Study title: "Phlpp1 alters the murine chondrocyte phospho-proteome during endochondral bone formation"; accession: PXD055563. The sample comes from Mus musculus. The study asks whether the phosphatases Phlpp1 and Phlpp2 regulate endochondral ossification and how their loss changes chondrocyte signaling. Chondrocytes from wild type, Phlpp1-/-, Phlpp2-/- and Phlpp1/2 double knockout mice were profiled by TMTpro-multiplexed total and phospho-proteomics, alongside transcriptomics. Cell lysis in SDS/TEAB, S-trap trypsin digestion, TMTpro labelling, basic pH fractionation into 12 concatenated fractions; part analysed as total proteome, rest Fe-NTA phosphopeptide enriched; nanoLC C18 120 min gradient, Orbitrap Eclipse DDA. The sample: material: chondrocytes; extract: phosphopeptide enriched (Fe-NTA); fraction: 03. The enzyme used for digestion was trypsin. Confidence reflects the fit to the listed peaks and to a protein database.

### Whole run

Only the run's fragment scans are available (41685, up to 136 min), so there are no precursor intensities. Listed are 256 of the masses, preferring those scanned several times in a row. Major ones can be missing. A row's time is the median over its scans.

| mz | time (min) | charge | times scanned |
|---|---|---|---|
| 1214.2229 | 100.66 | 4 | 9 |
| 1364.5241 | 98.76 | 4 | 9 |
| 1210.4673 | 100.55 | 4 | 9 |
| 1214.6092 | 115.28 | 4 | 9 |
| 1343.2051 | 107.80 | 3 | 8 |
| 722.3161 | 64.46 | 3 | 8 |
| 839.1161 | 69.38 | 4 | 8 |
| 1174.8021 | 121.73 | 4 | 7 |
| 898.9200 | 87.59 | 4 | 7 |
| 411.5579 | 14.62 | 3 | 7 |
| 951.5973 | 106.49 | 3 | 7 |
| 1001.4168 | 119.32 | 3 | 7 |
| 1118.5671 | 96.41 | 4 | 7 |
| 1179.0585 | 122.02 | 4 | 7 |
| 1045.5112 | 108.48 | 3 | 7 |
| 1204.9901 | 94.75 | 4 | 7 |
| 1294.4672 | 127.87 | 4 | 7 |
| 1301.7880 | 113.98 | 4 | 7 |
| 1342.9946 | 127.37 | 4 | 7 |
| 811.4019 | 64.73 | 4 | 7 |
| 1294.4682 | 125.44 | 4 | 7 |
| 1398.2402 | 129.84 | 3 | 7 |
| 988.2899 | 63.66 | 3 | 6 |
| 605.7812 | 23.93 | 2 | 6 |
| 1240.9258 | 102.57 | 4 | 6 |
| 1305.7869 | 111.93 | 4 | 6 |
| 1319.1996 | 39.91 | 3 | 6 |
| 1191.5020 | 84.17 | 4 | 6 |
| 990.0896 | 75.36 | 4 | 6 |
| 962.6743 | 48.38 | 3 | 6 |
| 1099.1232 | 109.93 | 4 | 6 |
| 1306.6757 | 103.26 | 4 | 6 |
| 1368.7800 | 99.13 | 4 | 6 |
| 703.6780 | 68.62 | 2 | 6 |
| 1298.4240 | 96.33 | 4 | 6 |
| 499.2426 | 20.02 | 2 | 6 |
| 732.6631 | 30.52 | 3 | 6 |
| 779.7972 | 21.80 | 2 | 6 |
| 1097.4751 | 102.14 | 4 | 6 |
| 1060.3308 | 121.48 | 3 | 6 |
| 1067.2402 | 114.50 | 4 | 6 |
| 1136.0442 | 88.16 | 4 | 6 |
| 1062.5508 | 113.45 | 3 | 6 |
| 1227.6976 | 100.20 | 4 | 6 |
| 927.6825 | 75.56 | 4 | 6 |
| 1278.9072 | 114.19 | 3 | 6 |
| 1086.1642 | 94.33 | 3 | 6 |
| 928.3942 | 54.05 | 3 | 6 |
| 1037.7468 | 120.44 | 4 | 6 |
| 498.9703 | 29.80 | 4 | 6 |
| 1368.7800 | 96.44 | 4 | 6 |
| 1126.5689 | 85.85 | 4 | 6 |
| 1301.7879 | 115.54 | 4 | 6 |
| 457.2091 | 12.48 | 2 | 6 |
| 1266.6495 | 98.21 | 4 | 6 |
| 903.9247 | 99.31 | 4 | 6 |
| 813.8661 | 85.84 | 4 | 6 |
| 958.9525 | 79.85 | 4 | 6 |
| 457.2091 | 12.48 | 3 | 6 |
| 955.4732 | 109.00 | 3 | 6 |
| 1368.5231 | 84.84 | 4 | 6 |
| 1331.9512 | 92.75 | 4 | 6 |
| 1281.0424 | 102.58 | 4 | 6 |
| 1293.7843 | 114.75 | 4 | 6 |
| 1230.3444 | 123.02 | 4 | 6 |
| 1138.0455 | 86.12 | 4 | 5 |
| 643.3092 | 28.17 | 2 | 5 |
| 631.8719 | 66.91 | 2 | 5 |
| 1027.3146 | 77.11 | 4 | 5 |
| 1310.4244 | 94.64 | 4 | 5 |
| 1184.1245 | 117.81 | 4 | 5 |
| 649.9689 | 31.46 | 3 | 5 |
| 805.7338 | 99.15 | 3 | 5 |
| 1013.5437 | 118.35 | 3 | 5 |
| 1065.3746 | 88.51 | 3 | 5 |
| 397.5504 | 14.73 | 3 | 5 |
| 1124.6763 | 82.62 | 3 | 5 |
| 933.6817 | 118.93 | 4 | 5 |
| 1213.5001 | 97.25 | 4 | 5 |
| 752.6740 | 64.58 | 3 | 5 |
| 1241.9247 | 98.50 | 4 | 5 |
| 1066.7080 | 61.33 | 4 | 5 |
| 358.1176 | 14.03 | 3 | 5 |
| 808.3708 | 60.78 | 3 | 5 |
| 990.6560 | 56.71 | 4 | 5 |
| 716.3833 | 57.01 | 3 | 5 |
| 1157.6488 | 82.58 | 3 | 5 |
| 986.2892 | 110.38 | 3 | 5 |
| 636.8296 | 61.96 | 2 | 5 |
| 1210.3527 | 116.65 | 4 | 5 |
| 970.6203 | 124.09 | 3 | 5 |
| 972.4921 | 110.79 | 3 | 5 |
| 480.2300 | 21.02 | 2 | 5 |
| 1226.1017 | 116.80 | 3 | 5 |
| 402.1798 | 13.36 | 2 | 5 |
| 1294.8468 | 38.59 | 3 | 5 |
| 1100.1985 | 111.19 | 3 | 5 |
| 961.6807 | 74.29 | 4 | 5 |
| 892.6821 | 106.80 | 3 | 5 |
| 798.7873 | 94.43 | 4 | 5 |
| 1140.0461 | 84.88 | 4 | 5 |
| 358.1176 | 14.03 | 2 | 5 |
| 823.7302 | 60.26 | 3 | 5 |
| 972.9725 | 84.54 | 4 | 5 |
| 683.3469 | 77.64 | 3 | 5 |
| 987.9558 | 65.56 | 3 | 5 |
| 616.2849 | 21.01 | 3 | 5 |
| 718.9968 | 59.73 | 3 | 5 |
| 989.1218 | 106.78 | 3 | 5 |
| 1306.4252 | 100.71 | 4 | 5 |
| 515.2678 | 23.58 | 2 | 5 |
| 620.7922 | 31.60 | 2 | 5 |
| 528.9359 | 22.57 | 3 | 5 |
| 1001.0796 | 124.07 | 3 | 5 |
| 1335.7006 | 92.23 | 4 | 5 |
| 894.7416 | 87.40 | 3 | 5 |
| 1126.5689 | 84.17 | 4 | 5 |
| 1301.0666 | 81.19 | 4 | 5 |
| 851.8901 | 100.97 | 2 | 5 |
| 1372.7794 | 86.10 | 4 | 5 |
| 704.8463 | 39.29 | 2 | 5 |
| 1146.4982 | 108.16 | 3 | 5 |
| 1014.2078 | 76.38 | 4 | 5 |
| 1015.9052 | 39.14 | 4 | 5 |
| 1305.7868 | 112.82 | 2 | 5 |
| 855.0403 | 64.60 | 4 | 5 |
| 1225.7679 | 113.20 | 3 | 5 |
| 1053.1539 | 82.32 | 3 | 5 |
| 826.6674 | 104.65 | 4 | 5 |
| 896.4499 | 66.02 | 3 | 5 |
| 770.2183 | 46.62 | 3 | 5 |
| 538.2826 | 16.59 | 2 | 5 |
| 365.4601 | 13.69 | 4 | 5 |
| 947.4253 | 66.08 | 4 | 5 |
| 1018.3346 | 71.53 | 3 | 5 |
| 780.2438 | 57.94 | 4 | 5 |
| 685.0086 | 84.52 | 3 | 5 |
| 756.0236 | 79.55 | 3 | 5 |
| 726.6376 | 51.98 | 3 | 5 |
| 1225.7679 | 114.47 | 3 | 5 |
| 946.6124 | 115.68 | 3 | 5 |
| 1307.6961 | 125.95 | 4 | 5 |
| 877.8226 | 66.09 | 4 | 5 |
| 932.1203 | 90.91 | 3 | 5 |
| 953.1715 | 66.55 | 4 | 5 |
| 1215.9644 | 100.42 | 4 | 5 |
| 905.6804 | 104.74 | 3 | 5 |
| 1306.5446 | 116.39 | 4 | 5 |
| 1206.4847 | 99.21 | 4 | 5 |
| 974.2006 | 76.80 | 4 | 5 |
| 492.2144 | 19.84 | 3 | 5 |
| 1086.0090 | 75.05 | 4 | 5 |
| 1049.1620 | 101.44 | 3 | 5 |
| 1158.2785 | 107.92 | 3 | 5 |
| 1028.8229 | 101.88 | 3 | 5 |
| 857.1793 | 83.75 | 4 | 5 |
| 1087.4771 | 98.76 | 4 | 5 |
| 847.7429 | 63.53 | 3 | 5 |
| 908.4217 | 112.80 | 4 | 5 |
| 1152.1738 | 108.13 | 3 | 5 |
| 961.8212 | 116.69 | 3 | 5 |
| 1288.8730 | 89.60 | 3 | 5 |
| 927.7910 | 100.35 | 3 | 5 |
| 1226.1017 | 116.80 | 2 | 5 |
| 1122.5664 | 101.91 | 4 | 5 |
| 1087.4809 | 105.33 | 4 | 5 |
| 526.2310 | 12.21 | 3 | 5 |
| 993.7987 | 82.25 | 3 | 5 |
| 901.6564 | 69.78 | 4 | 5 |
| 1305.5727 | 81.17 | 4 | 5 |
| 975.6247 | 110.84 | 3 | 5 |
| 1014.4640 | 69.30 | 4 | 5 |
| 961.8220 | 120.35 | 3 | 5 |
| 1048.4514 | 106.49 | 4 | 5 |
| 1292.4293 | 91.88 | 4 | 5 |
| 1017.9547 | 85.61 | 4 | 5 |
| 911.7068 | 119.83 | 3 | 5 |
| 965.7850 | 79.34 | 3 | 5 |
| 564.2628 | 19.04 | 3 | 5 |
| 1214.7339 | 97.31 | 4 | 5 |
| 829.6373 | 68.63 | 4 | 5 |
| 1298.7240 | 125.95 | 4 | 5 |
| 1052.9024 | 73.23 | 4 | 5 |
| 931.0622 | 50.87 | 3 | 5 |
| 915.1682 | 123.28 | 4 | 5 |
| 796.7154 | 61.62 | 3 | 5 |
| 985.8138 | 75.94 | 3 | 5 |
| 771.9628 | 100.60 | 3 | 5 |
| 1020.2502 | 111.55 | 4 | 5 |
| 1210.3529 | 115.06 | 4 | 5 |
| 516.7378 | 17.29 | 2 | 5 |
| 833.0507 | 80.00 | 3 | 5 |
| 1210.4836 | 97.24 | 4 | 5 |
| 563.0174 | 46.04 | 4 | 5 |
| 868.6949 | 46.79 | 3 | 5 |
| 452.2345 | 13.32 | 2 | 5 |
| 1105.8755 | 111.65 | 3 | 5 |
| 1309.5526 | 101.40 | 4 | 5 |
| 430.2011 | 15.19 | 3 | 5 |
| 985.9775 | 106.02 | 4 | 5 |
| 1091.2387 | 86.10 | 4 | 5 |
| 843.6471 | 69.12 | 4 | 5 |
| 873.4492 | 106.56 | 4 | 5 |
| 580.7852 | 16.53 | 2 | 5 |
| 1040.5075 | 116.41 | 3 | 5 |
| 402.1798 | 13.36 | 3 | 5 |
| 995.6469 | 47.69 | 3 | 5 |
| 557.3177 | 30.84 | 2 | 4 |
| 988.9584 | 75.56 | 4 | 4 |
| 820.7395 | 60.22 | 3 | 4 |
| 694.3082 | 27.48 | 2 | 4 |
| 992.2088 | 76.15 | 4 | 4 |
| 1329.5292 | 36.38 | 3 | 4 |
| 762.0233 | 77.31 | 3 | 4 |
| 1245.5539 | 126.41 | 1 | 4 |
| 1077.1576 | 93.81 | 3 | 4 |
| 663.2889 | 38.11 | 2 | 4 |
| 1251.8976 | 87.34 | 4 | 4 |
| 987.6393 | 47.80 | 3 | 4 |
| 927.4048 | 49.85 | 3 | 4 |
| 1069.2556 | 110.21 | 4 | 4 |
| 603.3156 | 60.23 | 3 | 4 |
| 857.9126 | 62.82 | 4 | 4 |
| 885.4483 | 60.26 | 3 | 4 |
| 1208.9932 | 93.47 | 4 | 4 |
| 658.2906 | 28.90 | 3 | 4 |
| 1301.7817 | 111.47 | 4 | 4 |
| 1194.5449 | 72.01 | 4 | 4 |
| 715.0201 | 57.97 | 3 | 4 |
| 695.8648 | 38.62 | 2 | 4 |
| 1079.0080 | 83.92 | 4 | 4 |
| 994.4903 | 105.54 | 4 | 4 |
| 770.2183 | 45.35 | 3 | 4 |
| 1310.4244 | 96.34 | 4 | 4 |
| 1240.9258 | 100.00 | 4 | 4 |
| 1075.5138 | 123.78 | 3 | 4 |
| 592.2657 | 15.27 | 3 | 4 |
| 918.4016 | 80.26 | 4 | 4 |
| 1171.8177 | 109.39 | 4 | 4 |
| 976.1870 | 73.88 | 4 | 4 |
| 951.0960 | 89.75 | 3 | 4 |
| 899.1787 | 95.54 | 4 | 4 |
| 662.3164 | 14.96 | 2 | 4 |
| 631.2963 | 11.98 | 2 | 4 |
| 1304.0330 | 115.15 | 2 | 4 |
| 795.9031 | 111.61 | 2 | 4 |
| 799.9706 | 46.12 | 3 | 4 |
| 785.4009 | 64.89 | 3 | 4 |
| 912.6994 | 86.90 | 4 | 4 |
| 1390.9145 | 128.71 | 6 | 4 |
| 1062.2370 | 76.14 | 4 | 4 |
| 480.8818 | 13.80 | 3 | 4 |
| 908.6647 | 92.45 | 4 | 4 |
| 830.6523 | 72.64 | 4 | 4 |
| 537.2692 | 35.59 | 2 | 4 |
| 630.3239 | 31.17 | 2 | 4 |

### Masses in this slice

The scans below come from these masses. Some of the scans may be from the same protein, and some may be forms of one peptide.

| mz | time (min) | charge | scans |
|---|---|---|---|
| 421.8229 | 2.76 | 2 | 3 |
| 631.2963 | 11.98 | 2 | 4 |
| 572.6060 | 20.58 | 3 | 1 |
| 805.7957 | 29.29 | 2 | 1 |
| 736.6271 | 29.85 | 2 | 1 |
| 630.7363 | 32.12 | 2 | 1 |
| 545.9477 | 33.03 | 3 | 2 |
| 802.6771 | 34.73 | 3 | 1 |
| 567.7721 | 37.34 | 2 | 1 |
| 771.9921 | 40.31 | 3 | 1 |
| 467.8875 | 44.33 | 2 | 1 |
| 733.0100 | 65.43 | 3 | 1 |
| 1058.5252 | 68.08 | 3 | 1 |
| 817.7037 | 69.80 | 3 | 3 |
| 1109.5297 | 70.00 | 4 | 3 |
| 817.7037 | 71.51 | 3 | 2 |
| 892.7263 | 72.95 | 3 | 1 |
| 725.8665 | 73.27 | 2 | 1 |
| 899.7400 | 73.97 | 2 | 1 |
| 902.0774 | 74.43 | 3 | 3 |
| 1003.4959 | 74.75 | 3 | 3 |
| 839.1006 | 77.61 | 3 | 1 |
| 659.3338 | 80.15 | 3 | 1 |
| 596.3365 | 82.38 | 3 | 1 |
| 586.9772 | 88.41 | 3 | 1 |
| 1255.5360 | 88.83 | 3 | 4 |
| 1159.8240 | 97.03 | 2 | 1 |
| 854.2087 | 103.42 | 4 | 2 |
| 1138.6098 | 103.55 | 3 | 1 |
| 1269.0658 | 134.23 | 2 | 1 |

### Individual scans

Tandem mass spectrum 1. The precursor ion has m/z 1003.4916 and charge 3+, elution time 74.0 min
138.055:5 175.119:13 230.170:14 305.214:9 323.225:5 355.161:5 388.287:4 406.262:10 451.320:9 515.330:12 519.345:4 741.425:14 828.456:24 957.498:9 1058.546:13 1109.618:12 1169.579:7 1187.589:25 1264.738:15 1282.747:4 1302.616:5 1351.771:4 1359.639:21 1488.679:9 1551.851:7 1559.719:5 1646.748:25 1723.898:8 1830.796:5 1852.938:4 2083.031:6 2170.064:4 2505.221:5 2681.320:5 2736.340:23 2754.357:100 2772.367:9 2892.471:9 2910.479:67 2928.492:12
Suggested sequence: (+304.21)-TLK(+304.21)ESDS(+79.97)AEGDETESPEQLVR [70%] / (+304.21)-TLK(+304.21)ES(+79.97)DSAEGDETESPEQLVR [25%]
These differ only in where the modification sits.
From: DENN domain-containing protein 1A (Dennd1a, Q8K382)
Fragment ions for the leading candidate: 175.119 [y1] | 305.214 [tag ion] | 355.161 [internal PEQ] | 406.262 [b1] | 515.330 [y4] | 519.345 [b2] | 741.425 [y6] | 828.456 [y7] | 957.498 [y8] | 1058.546 [y9] | 1169.579 [y10-H2O] | 1187.589 [y10] | 1264.738 [b6-H2O] | 1282.747 [b6] | 1302.616 [y11] | 1351.771 [b7-H3PO4] | 1359.639 [y12] | 1488.679 [y13] | 1551.851 [b9-H3PO4] | 1559.719 [y14] | 1723.898 [b11-H3PO4] | 1830.796 [y17-H3PO4] | 1852.938 [b12-H3PO4] | 2083.031 [b14-H3PO4] | 2170.064 [b15-H3PO4] | 2505.221 [y20-H3PO4]

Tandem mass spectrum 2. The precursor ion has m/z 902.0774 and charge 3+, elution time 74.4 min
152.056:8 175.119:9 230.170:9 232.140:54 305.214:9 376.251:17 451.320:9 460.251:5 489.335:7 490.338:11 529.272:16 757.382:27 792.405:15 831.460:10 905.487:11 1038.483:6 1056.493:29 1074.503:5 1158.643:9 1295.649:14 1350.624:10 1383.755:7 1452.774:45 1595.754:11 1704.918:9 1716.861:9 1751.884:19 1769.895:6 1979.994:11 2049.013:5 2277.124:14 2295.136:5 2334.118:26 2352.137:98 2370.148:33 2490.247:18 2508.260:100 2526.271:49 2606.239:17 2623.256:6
Suggested sequence: (+304.21)-TEQELPRPQS(+79.97)PSDLDS(+79.97)LDGR [99%]
From: Atrophin-1 (Atn1, O35126)
Fragment ions: 175.119 [y1] | 232.140 [y2] | 305.214 [tag ion] | 460.251 [y4] | 529.272 [y5-H3PO4] | 757.382 [y7-H3PO4] | 792.405 [b4] | 905.487 [b5] | 1056.493 [y10-H3PO4] | 1158.643 [b7] | 1383.755 [b9] | 1452.774 [b10-H3PO4] | 1751.884 [b13-H3PO4] | 1979.994 [b15-H3PO4]

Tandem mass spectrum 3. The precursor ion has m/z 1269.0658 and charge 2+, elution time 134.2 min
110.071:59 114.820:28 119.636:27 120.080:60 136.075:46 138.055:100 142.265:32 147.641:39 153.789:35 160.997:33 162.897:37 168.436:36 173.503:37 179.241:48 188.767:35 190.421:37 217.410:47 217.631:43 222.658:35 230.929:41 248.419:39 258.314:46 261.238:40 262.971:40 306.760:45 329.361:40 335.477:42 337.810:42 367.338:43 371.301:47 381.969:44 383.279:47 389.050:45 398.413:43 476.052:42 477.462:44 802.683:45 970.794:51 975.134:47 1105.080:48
Suggested sequence: not identified

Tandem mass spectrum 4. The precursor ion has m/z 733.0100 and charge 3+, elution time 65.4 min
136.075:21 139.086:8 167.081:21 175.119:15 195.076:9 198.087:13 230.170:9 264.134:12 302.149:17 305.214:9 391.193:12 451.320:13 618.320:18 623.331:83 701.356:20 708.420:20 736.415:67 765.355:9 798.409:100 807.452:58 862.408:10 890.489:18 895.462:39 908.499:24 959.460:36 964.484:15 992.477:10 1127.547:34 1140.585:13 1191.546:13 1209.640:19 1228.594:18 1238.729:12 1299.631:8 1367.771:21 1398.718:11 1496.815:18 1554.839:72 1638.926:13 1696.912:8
Suggested sequence: (+304.21)-SSSGLATYS(+79.97)PPM(+15.99)GAVSER [99%]
From: Neurofibromin (Nf1, Q04690)
Fragment ions: 136.075 [immonium Y] | 175.119 [y1] | 305.214 [tag ion] | 391.193 [y3] | 618.320 [y6] | 623.331 [b4] | 701.356 [y7-CH4SO] | 708.420 [a5] | 736.415 [b5] | 765.355 [y7] | 798.409 [y8-CH4SO] | 807.452 [b6] | 862.408 [y8] | 890.489 [b7-H2O] | 895.462 [y9-CH4SO] | 908.499 [b7] | 959.460 [y9] | 1140.585 [b9-H3PO4] | 1191.546 [y11-H3PO4]

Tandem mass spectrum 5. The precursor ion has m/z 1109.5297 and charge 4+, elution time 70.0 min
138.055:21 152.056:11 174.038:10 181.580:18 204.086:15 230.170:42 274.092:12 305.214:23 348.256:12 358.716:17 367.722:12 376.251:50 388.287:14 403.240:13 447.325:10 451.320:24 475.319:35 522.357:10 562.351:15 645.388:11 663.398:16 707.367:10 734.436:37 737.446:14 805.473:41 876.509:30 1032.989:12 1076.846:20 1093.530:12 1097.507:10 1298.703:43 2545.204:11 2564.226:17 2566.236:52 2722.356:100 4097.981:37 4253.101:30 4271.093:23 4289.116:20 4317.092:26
Suggested sequence: (+304.21)-AVSTAAAM(+15.99)SSSSSSS(+79.97)PK(+304.21)EETYEEDREFESQAK(+304.21) [35%] / (+304.21)-AVSTAAAM(+15.99)S(+79.97)SSSSSSPK(+304.21)EETYEEDREFESQAK(+304.21) [10%] / (+304.21)-AVSTAAAM(+15.99)SS(+79.97)SSSSSPK(+304.21)EETYEEDREFESQAK(+304.21) [10%] / (+304.21)-AVSTAAAM(+15.99)SSS(+79.97)SSSSPK(+304.21)EETYEEDREFESQAK(+304.21) [10%]
These differ only in where the modification sits.
From: RRM domain-containing protein (Hnrnpll, Q3UXJ3), if the peptide is right
Fragment ions for the leading candidate: 305.214 [tag ion] | 348.256 [a1] | 376.251 [b1] | 447.325 [a2] | 451.320 [y1] | 475.319 [b2] | 522.357 [y2] | 562.351 [b3] | 645.388 [b4-H2O] | 663.398 [b4] | 707.367 [y9++] | 734.436 [b5] | 737.446 [y4] | 805.473 [b6] | 876.509 [b7] | 1032.989 [y14++] | 1093.530 [parent-CH4SO++++] | 1097.507 [y15++] | 1298.703 [y8]

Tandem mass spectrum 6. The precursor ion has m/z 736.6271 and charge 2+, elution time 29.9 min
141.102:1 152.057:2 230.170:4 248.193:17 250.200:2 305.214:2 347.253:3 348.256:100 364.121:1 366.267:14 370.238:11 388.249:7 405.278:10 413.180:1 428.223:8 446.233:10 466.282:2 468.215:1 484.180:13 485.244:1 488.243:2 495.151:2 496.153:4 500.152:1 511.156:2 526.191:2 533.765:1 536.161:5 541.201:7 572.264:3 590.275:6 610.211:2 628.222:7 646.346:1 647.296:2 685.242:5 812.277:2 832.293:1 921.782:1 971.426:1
Suggested sequence: no confident match

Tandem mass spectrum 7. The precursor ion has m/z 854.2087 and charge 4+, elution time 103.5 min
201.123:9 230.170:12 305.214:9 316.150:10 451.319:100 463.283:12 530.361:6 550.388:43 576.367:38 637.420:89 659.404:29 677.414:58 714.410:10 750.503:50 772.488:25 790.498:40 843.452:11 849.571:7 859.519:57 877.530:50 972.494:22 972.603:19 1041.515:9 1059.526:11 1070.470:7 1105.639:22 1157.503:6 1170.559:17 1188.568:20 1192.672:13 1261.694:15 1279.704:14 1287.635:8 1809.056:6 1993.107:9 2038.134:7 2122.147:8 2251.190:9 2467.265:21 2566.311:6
Suggested sequence: (+304.21)-SALTLSLDSSPK(+304.21)S(+79.97)DEESEVISVK(+304.21) [70%] / (+304.21)-SALTLSLDSSPK(+304.21)SDEES(+79.97)EVISVK(+304.21) [20%] / (+304.21)-SALTLSLDSS(+79.97)PK(+304.21)SDEESEVISVK(+304.21) [10%]
These differ only in where the modification sits.
From: DNA excision repair protein ERCC-6-like (Ercc6l, Q8BHK9)
Fragment ions for the leading candidate: 201.123 [internal LS] | 305.214 [tag ion] | 316.150 [internal SLD] | 451.319 [y1] | 463.283 [b2] | 530.361 [internal PK(+304.21)] | 550.388 [y2] | 576.367 [b3] | 637.420 [y3] | 659.404 [b4-H2O] | 677.414 [b4] | 750.503 [y4] | 772.488 [b5-H2O] | 790.498 [b5] | 849.571 [y5] | 859.519 [b6-H2O] | 877.530 [b6] | 972.603 [b7-H2O] | 1070.470 [internal PK(+304.21)S(+79.97)DEE] | 1105.639 [b8] | 1192.672 [b9] | 1261.694 [b10-H2O] | 1279.704 [b10] | 1809.056 [b12] | 1993.107 [b14-H3PO4] | 2122.147 [b15-H3PO4] | 2251.190 [b16-H3PO4] | 2467.265 [b18-H3PO4]

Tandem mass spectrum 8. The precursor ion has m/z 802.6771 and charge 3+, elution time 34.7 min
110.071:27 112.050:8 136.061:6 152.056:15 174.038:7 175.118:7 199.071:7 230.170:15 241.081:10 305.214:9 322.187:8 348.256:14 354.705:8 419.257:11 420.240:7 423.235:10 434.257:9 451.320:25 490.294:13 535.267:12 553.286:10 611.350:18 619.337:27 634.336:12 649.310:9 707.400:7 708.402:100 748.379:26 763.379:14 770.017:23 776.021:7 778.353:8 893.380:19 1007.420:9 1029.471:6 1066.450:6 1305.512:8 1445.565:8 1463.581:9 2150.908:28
Suggested sequence: (+304.21)-DDNEDNS(+79.97)NDGTHPC(+57.02)K(+304.21) [85%] / (+304.21)-DDNEDNSNDGT(+79.97)HPC(+57.02)K(+304.21) [10%]
These differ only in where the modification sits.
From: PHD finger protein 10 (Phf10, Q9D8M7)
Fragment ions for the leading candidate: 110.071 [immonium H] | 305.214 [tag ion] | 354.705 [y3++] | 420.240 [b1] | 423.235 [y4++] | 451.320 [y1] | 535.267 [b2] | 611.350 [y2] | 649.310 [b3] | 708.402 [y3] | 770.017 [parent-H3PO4+++] | 778.353 [b4] | 893.380 [b5] | 1007.420 [b6] | 1305.512 [b9-H3PO4] | 1463.581 [b11-H3PO4]

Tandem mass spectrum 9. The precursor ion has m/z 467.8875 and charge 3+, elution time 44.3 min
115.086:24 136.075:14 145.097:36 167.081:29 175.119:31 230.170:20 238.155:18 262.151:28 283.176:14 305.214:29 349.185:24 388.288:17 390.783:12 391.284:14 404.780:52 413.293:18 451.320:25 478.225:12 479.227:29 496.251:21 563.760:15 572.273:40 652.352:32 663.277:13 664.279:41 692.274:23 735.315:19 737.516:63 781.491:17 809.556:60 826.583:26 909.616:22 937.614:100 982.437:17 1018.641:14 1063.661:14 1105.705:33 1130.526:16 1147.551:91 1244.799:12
Suggested sequence: (+304.21)-YS(+79.97)DRFSSR [90%] / (+304.21)-Y(+79.97)SDRFSSR [5%]
These differ only in where the modification sits.
From: Serine/arginine-rich splicing factor 5 (Srsf5, O35326)
Fragment ions for the leading candidate: 136.075 [immonium Y] | 175.119 [y1] | 262.151 [y2] | 305.214 [tag ion] | 349.185 [y3] | 479.227 [y4-NH3] | 496.251 [y4] | 652.352 [y5]

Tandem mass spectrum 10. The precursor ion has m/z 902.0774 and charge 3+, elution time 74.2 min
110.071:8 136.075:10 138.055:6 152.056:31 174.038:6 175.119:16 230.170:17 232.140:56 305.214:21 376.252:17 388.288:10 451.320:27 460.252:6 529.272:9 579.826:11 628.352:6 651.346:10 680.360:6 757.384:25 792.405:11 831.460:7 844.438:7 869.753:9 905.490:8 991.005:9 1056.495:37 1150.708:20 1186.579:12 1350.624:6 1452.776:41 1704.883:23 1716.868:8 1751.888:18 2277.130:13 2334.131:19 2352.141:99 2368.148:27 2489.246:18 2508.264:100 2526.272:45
Same precursor as scan 2 and at about the same time. Shared peaks include that scan's b4, b5, y1, y2 and y4.
Suggested sequence: (+304.21)-TEQELPRPQS(+79.97)PSDLDS(+79.97)LDGR [99%]
From: Atrophin-1 (Atn1, O35126)
Fragment ions: 175.119 [y1] | 232.140 [y2] | 305.214 [tag ion] | 460.252 [y4] | 529.272 [y5-H3PO4] | 579.826 [b7++] | 628.352 [b8++] | 757.384 [y7-H3PO4] | 792.405 [b4] | 905.490 [b5] | 1056.495 [y10-H3PO4] | 1452.776 [b10-H3PO4] | 1751.888 [b13-H3PO4]

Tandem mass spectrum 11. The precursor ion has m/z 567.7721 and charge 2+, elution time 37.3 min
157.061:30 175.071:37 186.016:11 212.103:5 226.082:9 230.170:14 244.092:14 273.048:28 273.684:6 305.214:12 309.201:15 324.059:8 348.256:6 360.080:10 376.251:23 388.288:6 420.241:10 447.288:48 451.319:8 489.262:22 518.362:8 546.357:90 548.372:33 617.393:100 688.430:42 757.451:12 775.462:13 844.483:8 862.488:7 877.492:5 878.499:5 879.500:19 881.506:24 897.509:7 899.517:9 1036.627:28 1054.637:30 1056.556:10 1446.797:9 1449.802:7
Suggested sequence: (+304.21)-AAVAASSSS(+79.97) [90%] / (+304.21)-AAVAASSS(+79.97)S [10%]
These differ only in where the modification sits.
From: AT-rich interactive domain-containing protein 1B (Arid1b, E9Q4N7) (or a close relative)
Fragment ions for the leading candidate: 175.071 [y2-H3PO4] | 186.016 [y1] | 273.048 [y2] | 305.214 [tag ion] | 348.256 [a1] | 360.080 [y3] | 376.251 [b1] | 447.288 [b2] | 518.362 [a3] | 546.357 [b3] | 617.393 [b4] | 688.430 [b5] | 757.451 [b6-H2O] | 775.462 [b6] | 844.483 [b7-H2O] | 862.488 [b7]

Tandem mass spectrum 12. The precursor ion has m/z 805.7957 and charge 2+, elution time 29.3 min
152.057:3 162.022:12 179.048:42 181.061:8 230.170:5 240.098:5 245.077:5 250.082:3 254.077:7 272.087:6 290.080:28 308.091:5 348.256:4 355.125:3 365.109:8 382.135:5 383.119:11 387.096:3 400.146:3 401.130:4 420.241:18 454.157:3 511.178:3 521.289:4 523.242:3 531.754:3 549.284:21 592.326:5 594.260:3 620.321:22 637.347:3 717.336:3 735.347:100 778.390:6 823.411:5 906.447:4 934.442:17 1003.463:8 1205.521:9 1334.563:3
Suggested sequence: (+304.21)-DEADAQS(+79.97)SDEC(+57.02) [60%] / (+304.21)-DEADAQSS(+79.97)DEC(+57.02) [40%]
These differ only in where the modification sits.
From: DNA-directed RNA polymerase II subunit GRINL1A (Polr2m, Q6P6I6)
Fragment ions for the leading candidate: 179.048 [y1] | 245.077 [internal DE] | 290.080 [y2-H2O] | 308.091 [y2] | 420.241 [b1] | 521.289 [a2] | 549.284 [b2] | 592.326 [a3] | 620.321 [b3] | 717.336 [b4-H2O] | 735.347 [b4] | 906.447 [a6] | 934.442 [b6] | 1003.463 [b7-H3PO4] | 1205.521 [b9-H3PO4] | 1334.563 [b10-H3PO4]

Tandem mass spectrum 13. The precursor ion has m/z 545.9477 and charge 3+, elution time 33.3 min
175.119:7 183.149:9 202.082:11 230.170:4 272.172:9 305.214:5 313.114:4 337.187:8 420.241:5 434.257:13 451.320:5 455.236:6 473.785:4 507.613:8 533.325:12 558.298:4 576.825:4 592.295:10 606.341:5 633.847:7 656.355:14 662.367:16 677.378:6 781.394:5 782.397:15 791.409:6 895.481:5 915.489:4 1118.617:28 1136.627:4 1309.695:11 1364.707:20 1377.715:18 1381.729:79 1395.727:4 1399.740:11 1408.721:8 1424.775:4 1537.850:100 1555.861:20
Suggested sequence: (+304.21)-DSVALRHS(+79.97)NPR [99%]
From: Raftlin (Rftn1, Q6A0D4)
Fragment ions: 175.119 [y1] | 272.172 [y2] | 305.214 [tag ion] | 420.241 [b1] | 455.236 [y4-H3PO4] | 473.785 [b6++] | 576.825 [b8-H3PO4++] | 592.295 [y5-H3PO4] | 606.341 [b3] | 633.847 [b9-H3PO4++] | 677.378 [b4] | 1118.617 [y10-H3PO4]

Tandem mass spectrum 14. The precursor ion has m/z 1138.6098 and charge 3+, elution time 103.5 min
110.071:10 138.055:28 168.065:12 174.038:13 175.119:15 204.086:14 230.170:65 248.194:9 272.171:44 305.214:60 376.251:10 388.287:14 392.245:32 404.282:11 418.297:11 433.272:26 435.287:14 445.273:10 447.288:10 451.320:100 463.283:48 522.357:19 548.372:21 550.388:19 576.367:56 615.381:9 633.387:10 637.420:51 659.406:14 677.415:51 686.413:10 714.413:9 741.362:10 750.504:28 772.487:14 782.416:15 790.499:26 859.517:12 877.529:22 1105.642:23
Suggested sequence: (+304.21)-SALTLSLDSS(+79.97)PK(+304.21)SDEESEVISVK(+304.21) [40%] / (+304.21)-SALTLSLDSSPK(+304.21)SDEES(+79.97)EVISVK(+304.21) [35%] / (+304.21)-SALTLSLDS(+79.97)SPK(+304.21)SDEESEVISVK(+304.21) [10%] / (+304.21)-SALTLSLDSSPK(+304.21)S(+79.97)DEESEVISVK(+304.21) [10%]
These differ only in where the modification sits.
From: DNA excision repair protein ERCC-6-like (Ercc6l, Q8BHK9)
Fragment ions for the leading candidate: 305.214 [tag ion] | 392.245 [b1] | 435.287 [a2] | 445.273 [b2-H2O] | 451.320 [y1] | 463.283 [b2] | 548.372 [a3] | 550.388 [y2] | 576.367 [b3] | 637.420 [y3] | 659.406 [b4-H2O] | 677.415 [b4] | 750.504 [y4] | 772.487 [b5-H2O] | 790.499 [b5] | 859.517 [b6-H2O] | 877.529 [b6] | 1105.642 [b8]

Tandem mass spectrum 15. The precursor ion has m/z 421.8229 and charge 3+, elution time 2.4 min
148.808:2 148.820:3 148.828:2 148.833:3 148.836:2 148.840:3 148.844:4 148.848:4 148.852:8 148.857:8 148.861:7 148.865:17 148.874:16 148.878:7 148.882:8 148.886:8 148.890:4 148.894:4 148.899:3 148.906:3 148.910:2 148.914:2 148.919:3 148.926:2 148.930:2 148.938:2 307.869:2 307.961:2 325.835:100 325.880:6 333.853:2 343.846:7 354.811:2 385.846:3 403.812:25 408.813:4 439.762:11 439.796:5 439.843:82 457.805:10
Suggested sequence: no reliable match

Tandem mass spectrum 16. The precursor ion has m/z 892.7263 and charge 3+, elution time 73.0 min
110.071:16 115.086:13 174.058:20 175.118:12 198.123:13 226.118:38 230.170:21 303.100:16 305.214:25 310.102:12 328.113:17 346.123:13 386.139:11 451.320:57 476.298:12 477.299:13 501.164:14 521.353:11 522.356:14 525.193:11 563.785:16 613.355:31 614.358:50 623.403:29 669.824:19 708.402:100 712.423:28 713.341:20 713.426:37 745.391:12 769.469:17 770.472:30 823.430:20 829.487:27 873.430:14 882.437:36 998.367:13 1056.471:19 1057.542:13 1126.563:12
Suggested sequence: (+42.01)-METDAPQPGLASPDS(+79.97)PHDPC(+57.02)K(+304.21) [99%]
From: RNA-binding protein Musashi homolog 1 (Msi1, Q61474)
Fragment ions: 110.071 [immonium H] | 174.058 [b1] | 198.123 [internal PQ-CO] | 226.118 [internal PQ] | 303.100 [b2] | 305.214 [tag ion] | 328.113 [internal ETD-H2O] | 346.123 [internal ETD] | 386.139 [b3-H2O] | 451.320 [y1] | 501.164 [b4-H2O] | 563.785 [y7-H3PO4++] | 669.824 [y9-H3PO4++] | 708.402 [y3] | 713.341 [y10-H3PO4++] | 823.430 [y4] | 882.437 [y14-H3PO4++] | 1057.542 [y6] | 1126.563 [y7-H3PO4]

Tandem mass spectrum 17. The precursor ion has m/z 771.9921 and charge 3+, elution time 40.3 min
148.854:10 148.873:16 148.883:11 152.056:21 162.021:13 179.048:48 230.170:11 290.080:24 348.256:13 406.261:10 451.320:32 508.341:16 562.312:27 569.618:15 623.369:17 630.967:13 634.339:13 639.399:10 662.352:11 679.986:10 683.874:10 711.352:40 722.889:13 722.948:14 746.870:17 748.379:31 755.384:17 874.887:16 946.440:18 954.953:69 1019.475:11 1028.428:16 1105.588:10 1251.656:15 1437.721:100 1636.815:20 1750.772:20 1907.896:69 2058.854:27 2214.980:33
Suggested sequence: (+304.21)-YREVRDEADAQSS(+79.97)DEC(+57.02) [45%] / (+304.21)-YREVRDEADAQS(+79.97)SDEC(+57.02) [45%]
These differ only in where the modification sits.
From: DNA-directed RNA polymerase II subunit GRINL1A (Polr2m, Q6P6I6)
Fragment ions for the leading candidate: 179.048 [y1] | 290.080 [y2-H2O] | 562.312 [b6++] | 662.352 [b8++] | 711.352 [b9-NH3++] | 746.870 [b10-NH3++] | 755.384 [b10++] | 954.953 [b14-H3PO4++] | 1019.475 [b15-H3PO4++]

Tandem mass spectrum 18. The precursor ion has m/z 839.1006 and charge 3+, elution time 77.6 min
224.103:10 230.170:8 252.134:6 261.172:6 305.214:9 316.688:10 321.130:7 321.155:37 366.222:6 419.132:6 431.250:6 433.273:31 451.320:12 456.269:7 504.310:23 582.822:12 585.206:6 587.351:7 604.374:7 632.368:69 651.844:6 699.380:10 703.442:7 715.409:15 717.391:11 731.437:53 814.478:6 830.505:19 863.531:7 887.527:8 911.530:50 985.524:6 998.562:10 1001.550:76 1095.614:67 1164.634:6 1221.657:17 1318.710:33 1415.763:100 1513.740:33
Suggested sequence: (+304.21)-QAQVVGDPPGS(+79.97)PSPVQRPTTL [99%]
From: Myosin IXb (Myo9b, E9PZW8)
Fragment ions: 252.134 [internal PPG] | 305.214 [tag ion] | 419.132 [internal PPGS(+79.97)] | 431.250 [y4] | 433.273 [b1] | 456.269 [y8++] | 504.310 [b2] | 582.822 [y11-H3PO4++] | 587.351 [y5] | 604.374 [a3] | 632.368 [b3] | 703.442 [a4] | 715.409 [y6] | 731.437 [b4] | 814.478 [y7] | 830.505 [b5] | 887.527 [b6] | 911.530 [y8] | 985.524 [b7-NH3] | 998.562 [y9] | 1095.614 [y10] | 1164.634 [y11-H3PO4] | 1221.657 [y12-H3PO4] | 1318.710 [y13-H3PO4] | 1415.763 [y14-H3PO4] | 1513.740 [y14]

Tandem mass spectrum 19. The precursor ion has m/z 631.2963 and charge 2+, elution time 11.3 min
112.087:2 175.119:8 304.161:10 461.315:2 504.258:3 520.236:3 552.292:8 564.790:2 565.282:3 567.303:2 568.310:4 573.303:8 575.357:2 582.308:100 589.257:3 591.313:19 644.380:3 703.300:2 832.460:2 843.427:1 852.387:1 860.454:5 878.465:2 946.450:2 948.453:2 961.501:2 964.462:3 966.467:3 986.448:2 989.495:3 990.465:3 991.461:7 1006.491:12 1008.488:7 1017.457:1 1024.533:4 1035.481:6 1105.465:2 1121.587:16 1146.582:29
Suggested sequence: (+304.21)-RNS(+79.97)SEER [98%]
From: Cytokine-like nuclear factor N-PAC (Glyr1, Q922P9)
Fragment ions: 112.087 [immonium R-NH3] | 175.119 [y1] | 304.161 [y2] | 461.315 [b1] | 520.236 [y4] | 575.357 [b2] | 582.308 [parent-H3PO4++] | 589.257 [y5-H3PO4] | 644.380 [b3-H3PO4] | 703.300 [y6-H3PO4] | 860.454 [b5-H3PO4] | 989.495 [b6-H3PO4]

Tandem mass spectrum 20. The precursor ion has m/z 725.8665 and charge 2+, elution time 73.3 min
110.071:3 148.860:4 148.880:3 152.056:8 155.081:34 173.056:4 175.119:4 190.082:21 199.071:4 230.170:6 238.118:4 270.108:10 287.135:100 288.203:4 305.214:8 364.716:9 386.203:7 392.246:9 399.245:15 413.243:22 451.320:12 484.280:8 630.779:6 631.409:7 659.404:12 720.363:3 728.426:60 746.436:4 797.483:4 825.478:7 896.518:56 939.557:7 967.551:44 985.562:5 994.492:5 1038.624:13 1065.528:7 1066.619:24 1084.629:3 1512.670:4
Suggested sequence: (+304.21)-SGPLS(+79.97)PAAVPGN [99%]
From: AT-rich interactive domain-containing protein 1A (Arid1a, A2BH40)
Fragment ions: 155.081 [internal GP] | 173.056 [y2-NH3] | 190.082 [y2] | 270.108 [y3-NH3] | 287.135 [y3] | 305.214 [tag ion] | 386.203 [y4] | 392.246 [b1] | 631.409 [a4] | 659.404 [b4] | 728.426 [b5-H3PO4] | 825.478 [b6-H3PO4] | 896.518 [b7-H3PO4] | 967.551 [b8-H3PO4] | 994.492 [b7] | 1065.528 [b8] | 1066.619 [b9-H3PO4]

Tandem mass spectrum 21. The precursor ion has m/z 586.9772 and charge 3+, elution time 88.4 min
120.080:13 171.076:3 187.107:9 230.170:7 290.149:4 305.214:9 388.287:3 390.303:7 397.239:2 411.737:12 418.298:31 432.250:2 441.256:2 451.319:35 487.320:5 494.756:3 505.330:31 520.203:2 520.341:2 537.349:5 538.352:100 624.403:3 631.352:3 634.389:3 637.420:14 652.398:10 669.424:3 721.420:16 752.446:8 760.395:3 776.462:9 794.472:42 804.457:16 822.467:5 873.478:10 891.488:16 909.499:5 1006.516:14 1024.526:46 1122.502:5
Suggested sequence: (+304.21)-ISFS(+79.97)TSDVSK(+304.21) [90%] / (+304.21)-ISFST(+79.97)SDVSK(+304.21) [10%]
These differ only in where the modification sits.
From: Myosin IXb (Myo9b, E9PZW8)
Fragment ions for the leading candidate: 120.080 [immonium F] | 187.107 [internal VS] | 305.214 [tag ion] | 390.303 [a1] | 418.298 [b1] | 451.319 [y1] | 487.320 [b2-H2O] | 505.330 [b2] | 520.341 [y2-H2O] | 538.352 [y2] | 624.403 [a3] | 634.389 [b3-H2O] | 637.420 [y3] | 652.398 [b3] | 721.420 [b4-H3PO4] | 752.446 [y4] | 822.467 [b5-H3PO4] | 909.499 [b6-H3PO4] | 1024.526 [b7-H3PO4] | 1122.502 [b7]

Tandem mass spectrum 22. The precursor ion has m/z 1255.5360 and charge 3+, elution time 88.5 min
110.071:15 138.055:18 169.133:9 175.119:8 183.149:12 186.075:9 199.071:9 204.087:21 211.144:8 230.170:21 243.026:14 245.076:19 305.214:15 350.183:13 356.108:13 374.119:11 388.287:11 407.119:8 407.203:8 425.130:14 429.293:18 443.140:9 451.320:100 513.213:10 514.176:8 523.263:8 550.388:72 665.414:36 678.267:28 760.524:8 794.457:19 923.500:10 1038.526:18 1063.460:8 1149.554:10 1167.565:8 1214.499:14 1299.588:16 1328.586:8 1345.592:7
Suggested sequence: not identified

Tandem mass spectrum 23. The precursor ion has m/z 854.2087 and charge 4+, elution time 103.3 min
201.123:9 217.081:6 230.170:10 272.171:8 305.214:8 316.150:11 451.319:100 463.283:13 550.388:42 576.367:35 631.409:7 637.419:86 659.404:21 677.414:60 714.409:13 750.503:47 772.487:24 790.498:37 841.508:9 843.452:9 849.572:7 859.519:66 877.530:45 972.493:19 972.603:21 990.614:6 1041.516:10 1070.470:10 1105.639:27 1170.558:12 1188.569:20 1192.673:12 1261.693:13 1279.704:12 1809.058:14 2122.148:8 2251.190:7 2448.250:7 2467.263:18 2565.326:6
Suggested sequence: (+304.21)-SALTLSLDSSPK(+304.21)S(+79.97)DEESEVISVK(+304.21) [60%] / (+304.21)-SALTLSLDSSPK(+304.21)SDEES(+79.97)EVISVK(+304.21) [25%] / (+304.21)-SALTLSLDSS(+79.97)PK(+304.21)SDEESEVISVK(+304.21) [10%]
These differ only in where the modification sits.
From: DNA excision repair protein ERCC-6-like (Ercc6l, Q8BHK9)
Fragment ions for the leading candidate: 201.123 [internal LS] | 217.081 [internal ES] | 305.214 [tag ion] | 316.150 [internal SLD] | 451.319 [y1] | 463.283 [b2] | 550.388 [y2] | 576.367 [b3] | 637.419 [y3] | 659.404 [b4-H2O] | 677.414 [b4] | 750.503 [y4] | 772.487 [b5-H2O] | 790.498 [b5] | 849.572 [y5] | 859.519 [b6-H2O] | 877.530 [b6] | 972.603 [b7-H2O] | 990.614 [b7] | 1070.470 [internal PK(+304.21)S(+79.97)DEE] | 1105.639 [b8] | 1192.673 [b9] | 1261.693 [b10-H2O] | 1279.704 [b10] | 1809.058 [b12] | 2122.148 [b15-H3PO4] | 2251.190 [b16-H3PO4] | 2467.263 [b18-H3PO4]

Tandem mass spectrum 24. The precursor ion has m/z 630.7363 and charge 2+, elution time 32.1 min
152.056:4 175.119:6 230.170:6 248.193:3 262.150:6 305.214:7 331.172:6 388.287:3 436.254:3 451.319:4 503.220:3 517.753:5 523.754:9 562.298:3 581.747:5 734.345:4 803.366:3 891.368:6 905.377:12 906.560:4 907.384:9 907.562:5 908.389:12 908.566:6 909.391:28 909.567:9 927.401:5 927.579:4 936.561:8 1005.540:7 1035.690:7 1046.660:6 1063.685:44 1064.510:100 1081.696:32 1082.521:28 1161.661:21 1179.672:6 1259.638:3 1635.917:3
Suggested sequence: (+304.21)-MGS(+79.97)GDS(+79.97)SR [85%]
From: PHD finger protein 10 (Phf10, Q9D8M7)
Fragment ions: 175.119 [y1] | 262.150 [y2] | 305.214 [tag ion] | 331.172 [y3-H3PO4] | 436.254 [b1] | 503.220 [y5-H3PO4] | 562.298 [b3-H3PO4] | 581.747 [parent-H3PO4++] | 734.345 [b5-H3PO4]

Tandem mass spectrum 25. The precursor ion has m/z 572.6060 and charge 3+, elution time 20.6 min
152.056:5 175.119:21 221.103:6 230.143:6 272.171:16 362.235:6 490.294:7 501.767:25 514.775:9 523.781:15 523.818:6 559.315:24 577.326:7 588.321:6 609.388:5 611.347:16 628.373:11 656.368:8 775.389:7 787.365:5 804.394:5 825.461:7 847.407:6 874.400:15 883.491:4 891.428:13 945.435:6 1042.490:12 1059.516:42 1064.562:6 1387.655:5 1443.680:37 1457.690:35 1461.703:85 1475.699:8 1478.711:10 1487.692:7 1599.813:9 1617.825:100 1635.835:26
Suggested sequence: (+304.21)-GQS(+79.97)PASSEEQRR [99%]
From: DNA-directed RNA polymerase II subunit GRINL1A (Polr2m, Q6P6I6)
Fragment ions: 175.119 [y1] | 230.143 [y3++] | 362.235 [b1] | 490.294 [b2] | 559.315 [b3-H3PO4] | 588.321 [y4] | 656.368 [b4-H3PO4] | 787.365 [y6-NH3] | 804.394 [y6] | 874.400 [y7-NH3] | 891.428 [y7] | 945.435 [y8-NH3] | 1042.490 [y9-NH3] | 1059.516 [y9]

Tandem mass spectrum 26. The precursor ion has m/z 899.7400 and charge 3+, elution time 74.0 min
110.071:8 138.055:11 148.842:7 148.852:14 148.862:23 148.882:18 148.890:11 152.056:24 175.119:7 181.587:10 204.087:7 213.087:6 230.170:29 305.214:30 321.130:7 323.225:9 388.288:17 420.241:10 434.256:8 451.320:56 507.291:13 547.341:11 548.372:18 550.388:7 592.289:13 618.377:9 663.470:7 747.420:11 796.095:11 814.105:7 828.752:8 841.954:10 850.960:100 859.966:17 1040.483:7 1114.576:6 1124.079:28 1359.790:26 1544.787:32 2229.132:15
Suggested sequence: unidentified

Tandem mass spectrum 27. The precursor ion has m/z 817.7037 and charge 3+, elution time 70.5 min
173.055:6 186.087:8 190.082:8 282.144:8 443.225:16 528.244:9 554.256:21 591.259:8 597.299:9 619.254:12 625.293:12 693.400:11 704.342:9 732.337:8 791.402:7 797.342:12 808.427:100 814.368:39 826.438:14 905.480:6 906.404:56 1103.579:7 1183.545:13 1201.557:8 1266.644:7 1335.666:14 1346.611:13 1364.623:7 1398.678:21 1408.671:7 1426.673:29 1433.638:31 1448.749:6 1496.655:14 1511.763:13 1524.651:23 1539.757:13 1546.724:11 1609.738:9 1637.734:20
Suggested sequence: (+304.21)-RYS(+79.97)DPPTYC(+57.02)LPPSSGQANG [90%]
From: Myosin IXb (Myo9b, E9PZW8)
Fragment ions: 173.055 [y2-NH3] | 186.087 [internal GQ] | 190.082 [y2] | 282.144 [internal PPS] | 528.244 [internal PSSGQA] | 554.256 [internal PPSSGQ] | 619.254 [internal PPTYC(+57.02)] | 693.400 [b3-H3PO4] | 732.337 [internal PPTYC(+57.02)L] | 797.342 [y9-NH3] | 808.427 [b4-H3PO4] | 814.368 [y9] | 905.480 [b5-H3PO4] | 906.404 [b4] | 1103.579 [b7-H3PO4] | 1183.545 [b7-H2O] | 1201.557 [b7] | 1266.644 [b8-H3PO4] | 1346.611 [b8-H2O] | 1364.623 [b8] | 1426.673 [b9-H3PO4] | 1496.655 [a9] | 1524.651 [b9] | 1539.757 [b10-H3PO4] | 1609.738 [a10] | 1637.734 [b10]

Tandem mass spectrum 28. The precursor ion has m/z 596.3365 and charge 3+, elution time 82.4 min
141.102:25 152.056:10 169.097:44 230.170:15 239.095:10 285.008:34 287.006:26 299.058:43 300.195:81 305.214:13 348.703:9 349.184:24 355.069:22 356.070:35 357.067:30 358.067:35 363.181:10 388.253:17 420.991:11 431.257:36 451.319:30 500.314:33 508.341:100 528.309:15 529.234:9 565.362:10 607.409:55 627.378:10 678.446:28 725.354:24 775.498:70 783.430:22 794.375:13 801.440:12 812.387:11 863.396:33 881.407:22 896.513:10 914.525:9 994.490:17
Suggested sequence: (+304.21)-GS(+79.97)PVSSLPAVGK(+304.21) [99%]
From: AT-rich interactive domain-containing protein 1B (Arid1b, E9Q4N7)
Fragment ions: 141.102 [internal PA-CO] | 169.097 [internal PA] | 305.214 [tag ion] | 388.253 [y5++] | 431.257 [b2-H3PO4] | 451.319 [y1] | 508.341 [y2] | 528.309 [b3-H3PO4] | 529.234 [b2] | 607.409 [y3] | 627.378 [b4-H3PO4] | 678.446 [y4] | 725.354 [b4] | 775.498 [y5] | 794.375 [b5-H2O] | 801.440 [b6-H3PO4] | 812.387 [b5] | 881.407 [b6-H2O] | 914.525 [b7-H3PO4] | 994.490 [b7-H2O]

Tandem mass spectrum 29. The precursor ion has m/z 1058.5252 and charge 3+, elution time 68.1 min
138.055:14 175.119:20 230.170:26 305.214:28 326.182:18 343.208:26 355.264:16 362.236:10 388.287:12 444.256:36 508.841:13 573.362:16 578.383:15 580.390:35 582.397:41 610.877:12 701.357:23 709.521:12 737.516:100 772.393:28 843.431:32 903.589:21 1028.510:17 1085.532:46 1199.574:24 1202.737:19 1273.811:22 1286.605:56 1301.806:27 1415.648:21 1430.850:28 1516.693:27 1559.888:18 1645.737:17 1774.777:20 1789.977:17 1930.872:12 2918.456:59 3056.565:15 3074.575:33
Suggested sequence: (+304.21)-K(+304.21)PS(+79.97)LEGVEETESNGGQAAQETPAR [99%]
From: Myosin IXb (Myo9b, E9PZW8)
Fragment ions: 175.119 [y1] | 305.214 [tag ion] | 326.182 [y3-NH3] | 343.208 [y3] | 444.256 [y4] | 508.841 [b4-H3PO4++] | 573.362 [b5-H3PO4++] | 701.357 [y6] | 709.521 [a1] | 737.516 [b1] | 772.393 [y7] | 843.431 [y8] | 903.589 [b3-H3PO4] | 1028.510 [y10] | 1085.532 [y11] | 1199.574 [y12] | 1202.737 [b6-H3PO4] | 1286.605 [y13] | 1301.806 [b7-H3PO4] | 1415.648 [y14] | 1430.850 [b8-H3PO4] | 1516.693 [y15] | 1559.888 [b9-H3PO4] | 1645.737 [y16] | 1774.777 [y17] | 1789.977 [b11-H3PO4] | 1930.872 [y19]

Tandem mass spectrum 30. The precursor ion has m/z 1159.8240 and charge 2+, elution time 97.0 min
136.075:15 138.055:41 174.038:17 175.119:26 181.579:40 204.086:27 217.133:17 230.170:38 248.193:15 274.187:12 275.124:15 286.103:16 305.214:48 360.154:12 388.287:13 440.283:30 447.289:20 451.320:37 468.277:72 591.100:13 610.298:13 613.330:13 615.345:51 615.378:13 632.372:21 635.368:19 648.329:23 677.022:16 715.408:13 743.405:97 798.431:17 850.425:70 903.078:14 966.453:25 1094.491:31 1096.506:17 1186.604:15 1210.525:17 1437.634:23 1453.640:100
Suggested sequence: not identified

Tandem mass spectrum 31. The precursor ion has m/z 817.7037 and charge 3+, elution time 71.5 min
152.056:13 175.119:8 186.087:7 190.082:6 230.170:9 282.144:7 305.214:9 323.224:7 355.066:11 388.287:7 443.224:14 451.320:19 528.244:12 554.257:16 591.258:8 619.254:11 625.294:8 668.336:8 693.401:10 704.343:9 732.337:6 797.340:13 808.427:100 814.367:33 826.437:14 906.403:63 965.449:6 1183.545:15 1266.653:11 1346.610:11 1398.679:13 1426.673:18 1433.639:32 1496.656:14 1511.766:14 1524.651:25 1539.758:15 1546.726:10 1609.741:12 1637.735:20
Same precursor as scan 27. The peaks in common include that scan's b4, b9, b10, y2 and y9.
Suggested sequence: (+304.21)-RYS(+79.97)DPPTYC(+57.02)LPPSSGQANG [90%]
From: Myosin IXb (Myo9b, E9PZW8)
Fragment ions: 186.087 [internal GQ] | 190.082 [y2] | 282.144 [internal PPS] | 305.214 [tag ion] | 528.244 [internal PSSGQA] | 554.257 [internal PPSSGQ] | 619.254 [internal PPTYC(+57.02)] | 693.401 [b3-H3PO4] | 732.337 [internal PPTYC(+57.02)L] | 797.340 [y9-NH3] | 808.427 [b4-H3PO4] | 814.367 [y9] | 906.403 [b4] | 1183.545 [b7-H2O] | 1266.653 [b8-H3PO4] | 1346.610 [b8-H2O] | 1426.673 [b9-H3PO4] | 1496.656 [a9] | 1524.651 [b9] | 1539.758 [b10-H3PO4] | 1609.741 [a10] | 1637.735 [b10]

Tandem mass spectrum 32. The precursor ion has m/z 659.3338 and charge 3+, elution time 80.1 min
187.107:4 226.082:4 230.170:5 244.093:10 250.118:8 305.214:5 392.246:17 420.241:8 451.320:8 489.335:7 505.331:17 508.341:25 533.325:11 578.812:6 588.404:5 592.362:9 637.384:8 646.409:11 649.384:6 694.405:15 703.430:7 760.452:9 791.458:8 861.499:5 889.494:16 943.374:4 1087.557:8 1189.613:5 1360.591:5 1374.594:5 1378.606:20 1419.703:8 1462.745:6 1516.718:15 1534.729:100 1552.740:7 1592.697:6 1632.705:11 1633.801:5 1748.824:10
Suggested sequence: (+304.21)-DLLGGEES(+79.97)PGEGK(+304.21) [99%]
From: Cerebellar degeneration-related protein 2-like (Cdr2l, A2A6T1)
Fragment ions: 226.082 [internal GGE-H2O] | 244.093 [internal GGE] | 305.214 [tag ion] | 392.246 [a1] | 420.241 [b1] | 451.320 [y1] | 505.331 [a2] | 508.341 [y2] | 533.325 [b2] | 637.384 [y3] | 646.409 [b3] | 694.405 [y4] | 703.430 [b4] | 760.452 [b5] | 791.458 [y5] | 861.499 [a6] | 889.494 [b6] | 1087.557 [b8-H3PO4]

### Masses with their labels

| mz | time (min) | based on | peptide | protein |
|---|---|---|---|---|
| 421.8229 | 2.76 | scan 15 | unlabelled | - |
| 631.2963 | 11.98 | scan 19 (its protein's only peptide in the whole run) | (+304.21)-RNS(+79.97)SEER | Glyr1 (rests on one peptide) |
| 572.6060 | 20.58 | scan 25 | (+304.21)-GQS(+79.97)PASSEEQRR | Polr2m |
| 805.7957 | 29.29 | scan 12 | (+304.21)-DEADAQS(+79.97)SDEC(+57.02) (site uncertain) | Polr2m |
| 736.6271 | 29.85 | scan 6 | unlabelled | - |
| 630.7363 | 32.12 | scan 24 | (+304.21)-MGS(+79.97)GDS(+79.97)SR | Phf10 |
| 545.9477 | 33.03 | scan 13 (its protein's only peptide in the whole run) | (+304.21)-DSVALRHS(+79.97)NPR | Rftn1 (rests on one peptide) |
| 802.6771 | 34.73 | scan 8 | (+304.21)-DDNEDNS(+79.97)NDGTHPC(+57.02)K(+304.21) (site uncertain) | Phf10 |
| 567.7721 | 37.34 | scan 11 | (+304.21)-AAVAASSSS(+79.97) (site uncertain) | Arid1b (or a close relative) |
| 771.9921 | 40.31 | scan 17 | (+304.21)-YREVRDEADAQSS(+79.97)DEC(+57.02) (site uncertain) | Polr2m |
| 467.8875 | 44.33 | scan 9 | (+304.21)-YS(+79.97)DRFSSR (site uncertain) | Srsf5 |
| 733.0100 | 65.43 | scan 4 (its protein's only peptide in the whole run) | (+304.21)-SSSGLATYS(+79.97)PPM(+15.99)GAVSER | Nf1 (rests on one peptide) |
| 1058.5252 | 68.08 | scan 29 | (+304.21)-K(+304.21)PS(+79.97)LEGVEETESNGGQAAQETPAR | Myo9b |
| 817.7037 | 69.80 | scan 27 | (+304.21)-RYS(+79.97)DPPTYC(+57.02)LPPSSGQANG | Myo9b |
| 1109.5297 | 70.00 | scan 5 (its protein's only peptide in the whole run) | (+304.21)-AVSTAAAM(+15.99)SSSSSSS(+79.97)PK(+304.21)EETYEEDREFESQAK(+304.21) (only a guess) | Hnrnpll, if the peptide is right (rests on one peptide) |
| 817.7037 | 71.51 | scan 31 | (+304.21)-RYS(+79.97)DPPTYC(+57.02)LPPSSGQANG | Myo9b |
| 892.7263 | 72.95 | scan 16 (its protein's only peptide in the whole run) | (+42.01)-METDAPQPGLASPDS(+79.97)PHDPC(+57.02)K(+304.21) | Msi1 (rests on one peptide) |
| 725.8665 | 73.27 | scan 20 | (+304.21)-SGPLS(+79.97)PAAVPGN | Arid1a |
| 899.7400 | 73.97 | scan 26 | unlabelled | - |
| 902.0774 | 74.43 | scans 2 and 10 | (+304.21)-TEQELPRPQS(+79.97)PSDLDS(+79.97)LDGR | Atn1 |
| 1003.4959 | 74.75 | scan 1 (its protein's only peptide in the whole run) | (+304.21)-TLK(+304.21)ESDS(+79.97)AEGDETESPEQLVR (site uncertain) | Dennd1a (rests on one peptide) |
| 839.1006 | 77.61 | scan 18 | (+304.21)-QAQVVGDPPGS(+79.97)PSPVQRPTTL | Myo9b |
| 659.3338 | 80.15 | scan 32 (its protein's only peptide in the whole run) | (+304.21)-DLLGGEES(+79.97)PGEGK(+304.21) | Cdr2l (rests on one peptide) |
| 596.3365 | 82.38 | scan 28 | (+304.21)-GS(+79.97)PVSSLPAVGK(+304.21) | Arid1b |
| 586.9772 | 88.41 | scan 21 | (+304.21)-ISFS(+79.97)TSDVSK(+304.21) (site uncertain) | Myo9b |
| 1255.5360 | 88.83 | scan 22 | unlabelled | - |
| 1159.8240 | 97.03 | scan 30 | unlabelled | - |
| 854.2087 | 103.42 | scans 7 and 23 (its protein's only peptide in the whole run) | (+304.21)-SALTLSLDSSPK(+304.21)S(+79.97)DEESEVISVK(+304.21) (site uncertain) | Ercc6l (rests on one peptide) |
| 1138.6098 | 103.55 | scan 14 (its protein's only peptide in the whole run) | (+304.21)-SALTLSLDSS(+79.97)PK(+304.21)SDEESEVISVK(+304.21) (site uncertain) | Ercc6l (rests on one peptide) |
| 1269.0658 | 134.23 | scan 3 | unlabelled | - |

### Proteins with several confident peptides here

- Scans 8 and 24: 2 peptides of PHD finger protein 10 (Phf10, Q9D8M7). These scans cover residues 29-43 and 47-54 of its 497 residues.
- Scans 11 and 28: 2 peptides of AT-rich interactive domain-containing protein 1B (Arid1b, E9Q4N7). These scans cover residues 108-116 and 1141-1152 of its 2306 residues. 1 of the peptides could also come from a close relative.
- Scans 12, 17 and 25: 3 peptides of DNA-directed RNA polymerase II subunit GRINL1A (Polr2m, Q6P6I6). These scans cover residues 266-277 and 351-366 of its 366 residues.
- Scans 18, 21, 27, 29 and 31: 4 peptides of Myosin IXb (Myo9b, E9PZW8). These scans cover residues 1208-1228, 1335-1344, 1407-1430 and 2110-2128 of its 2128 residues.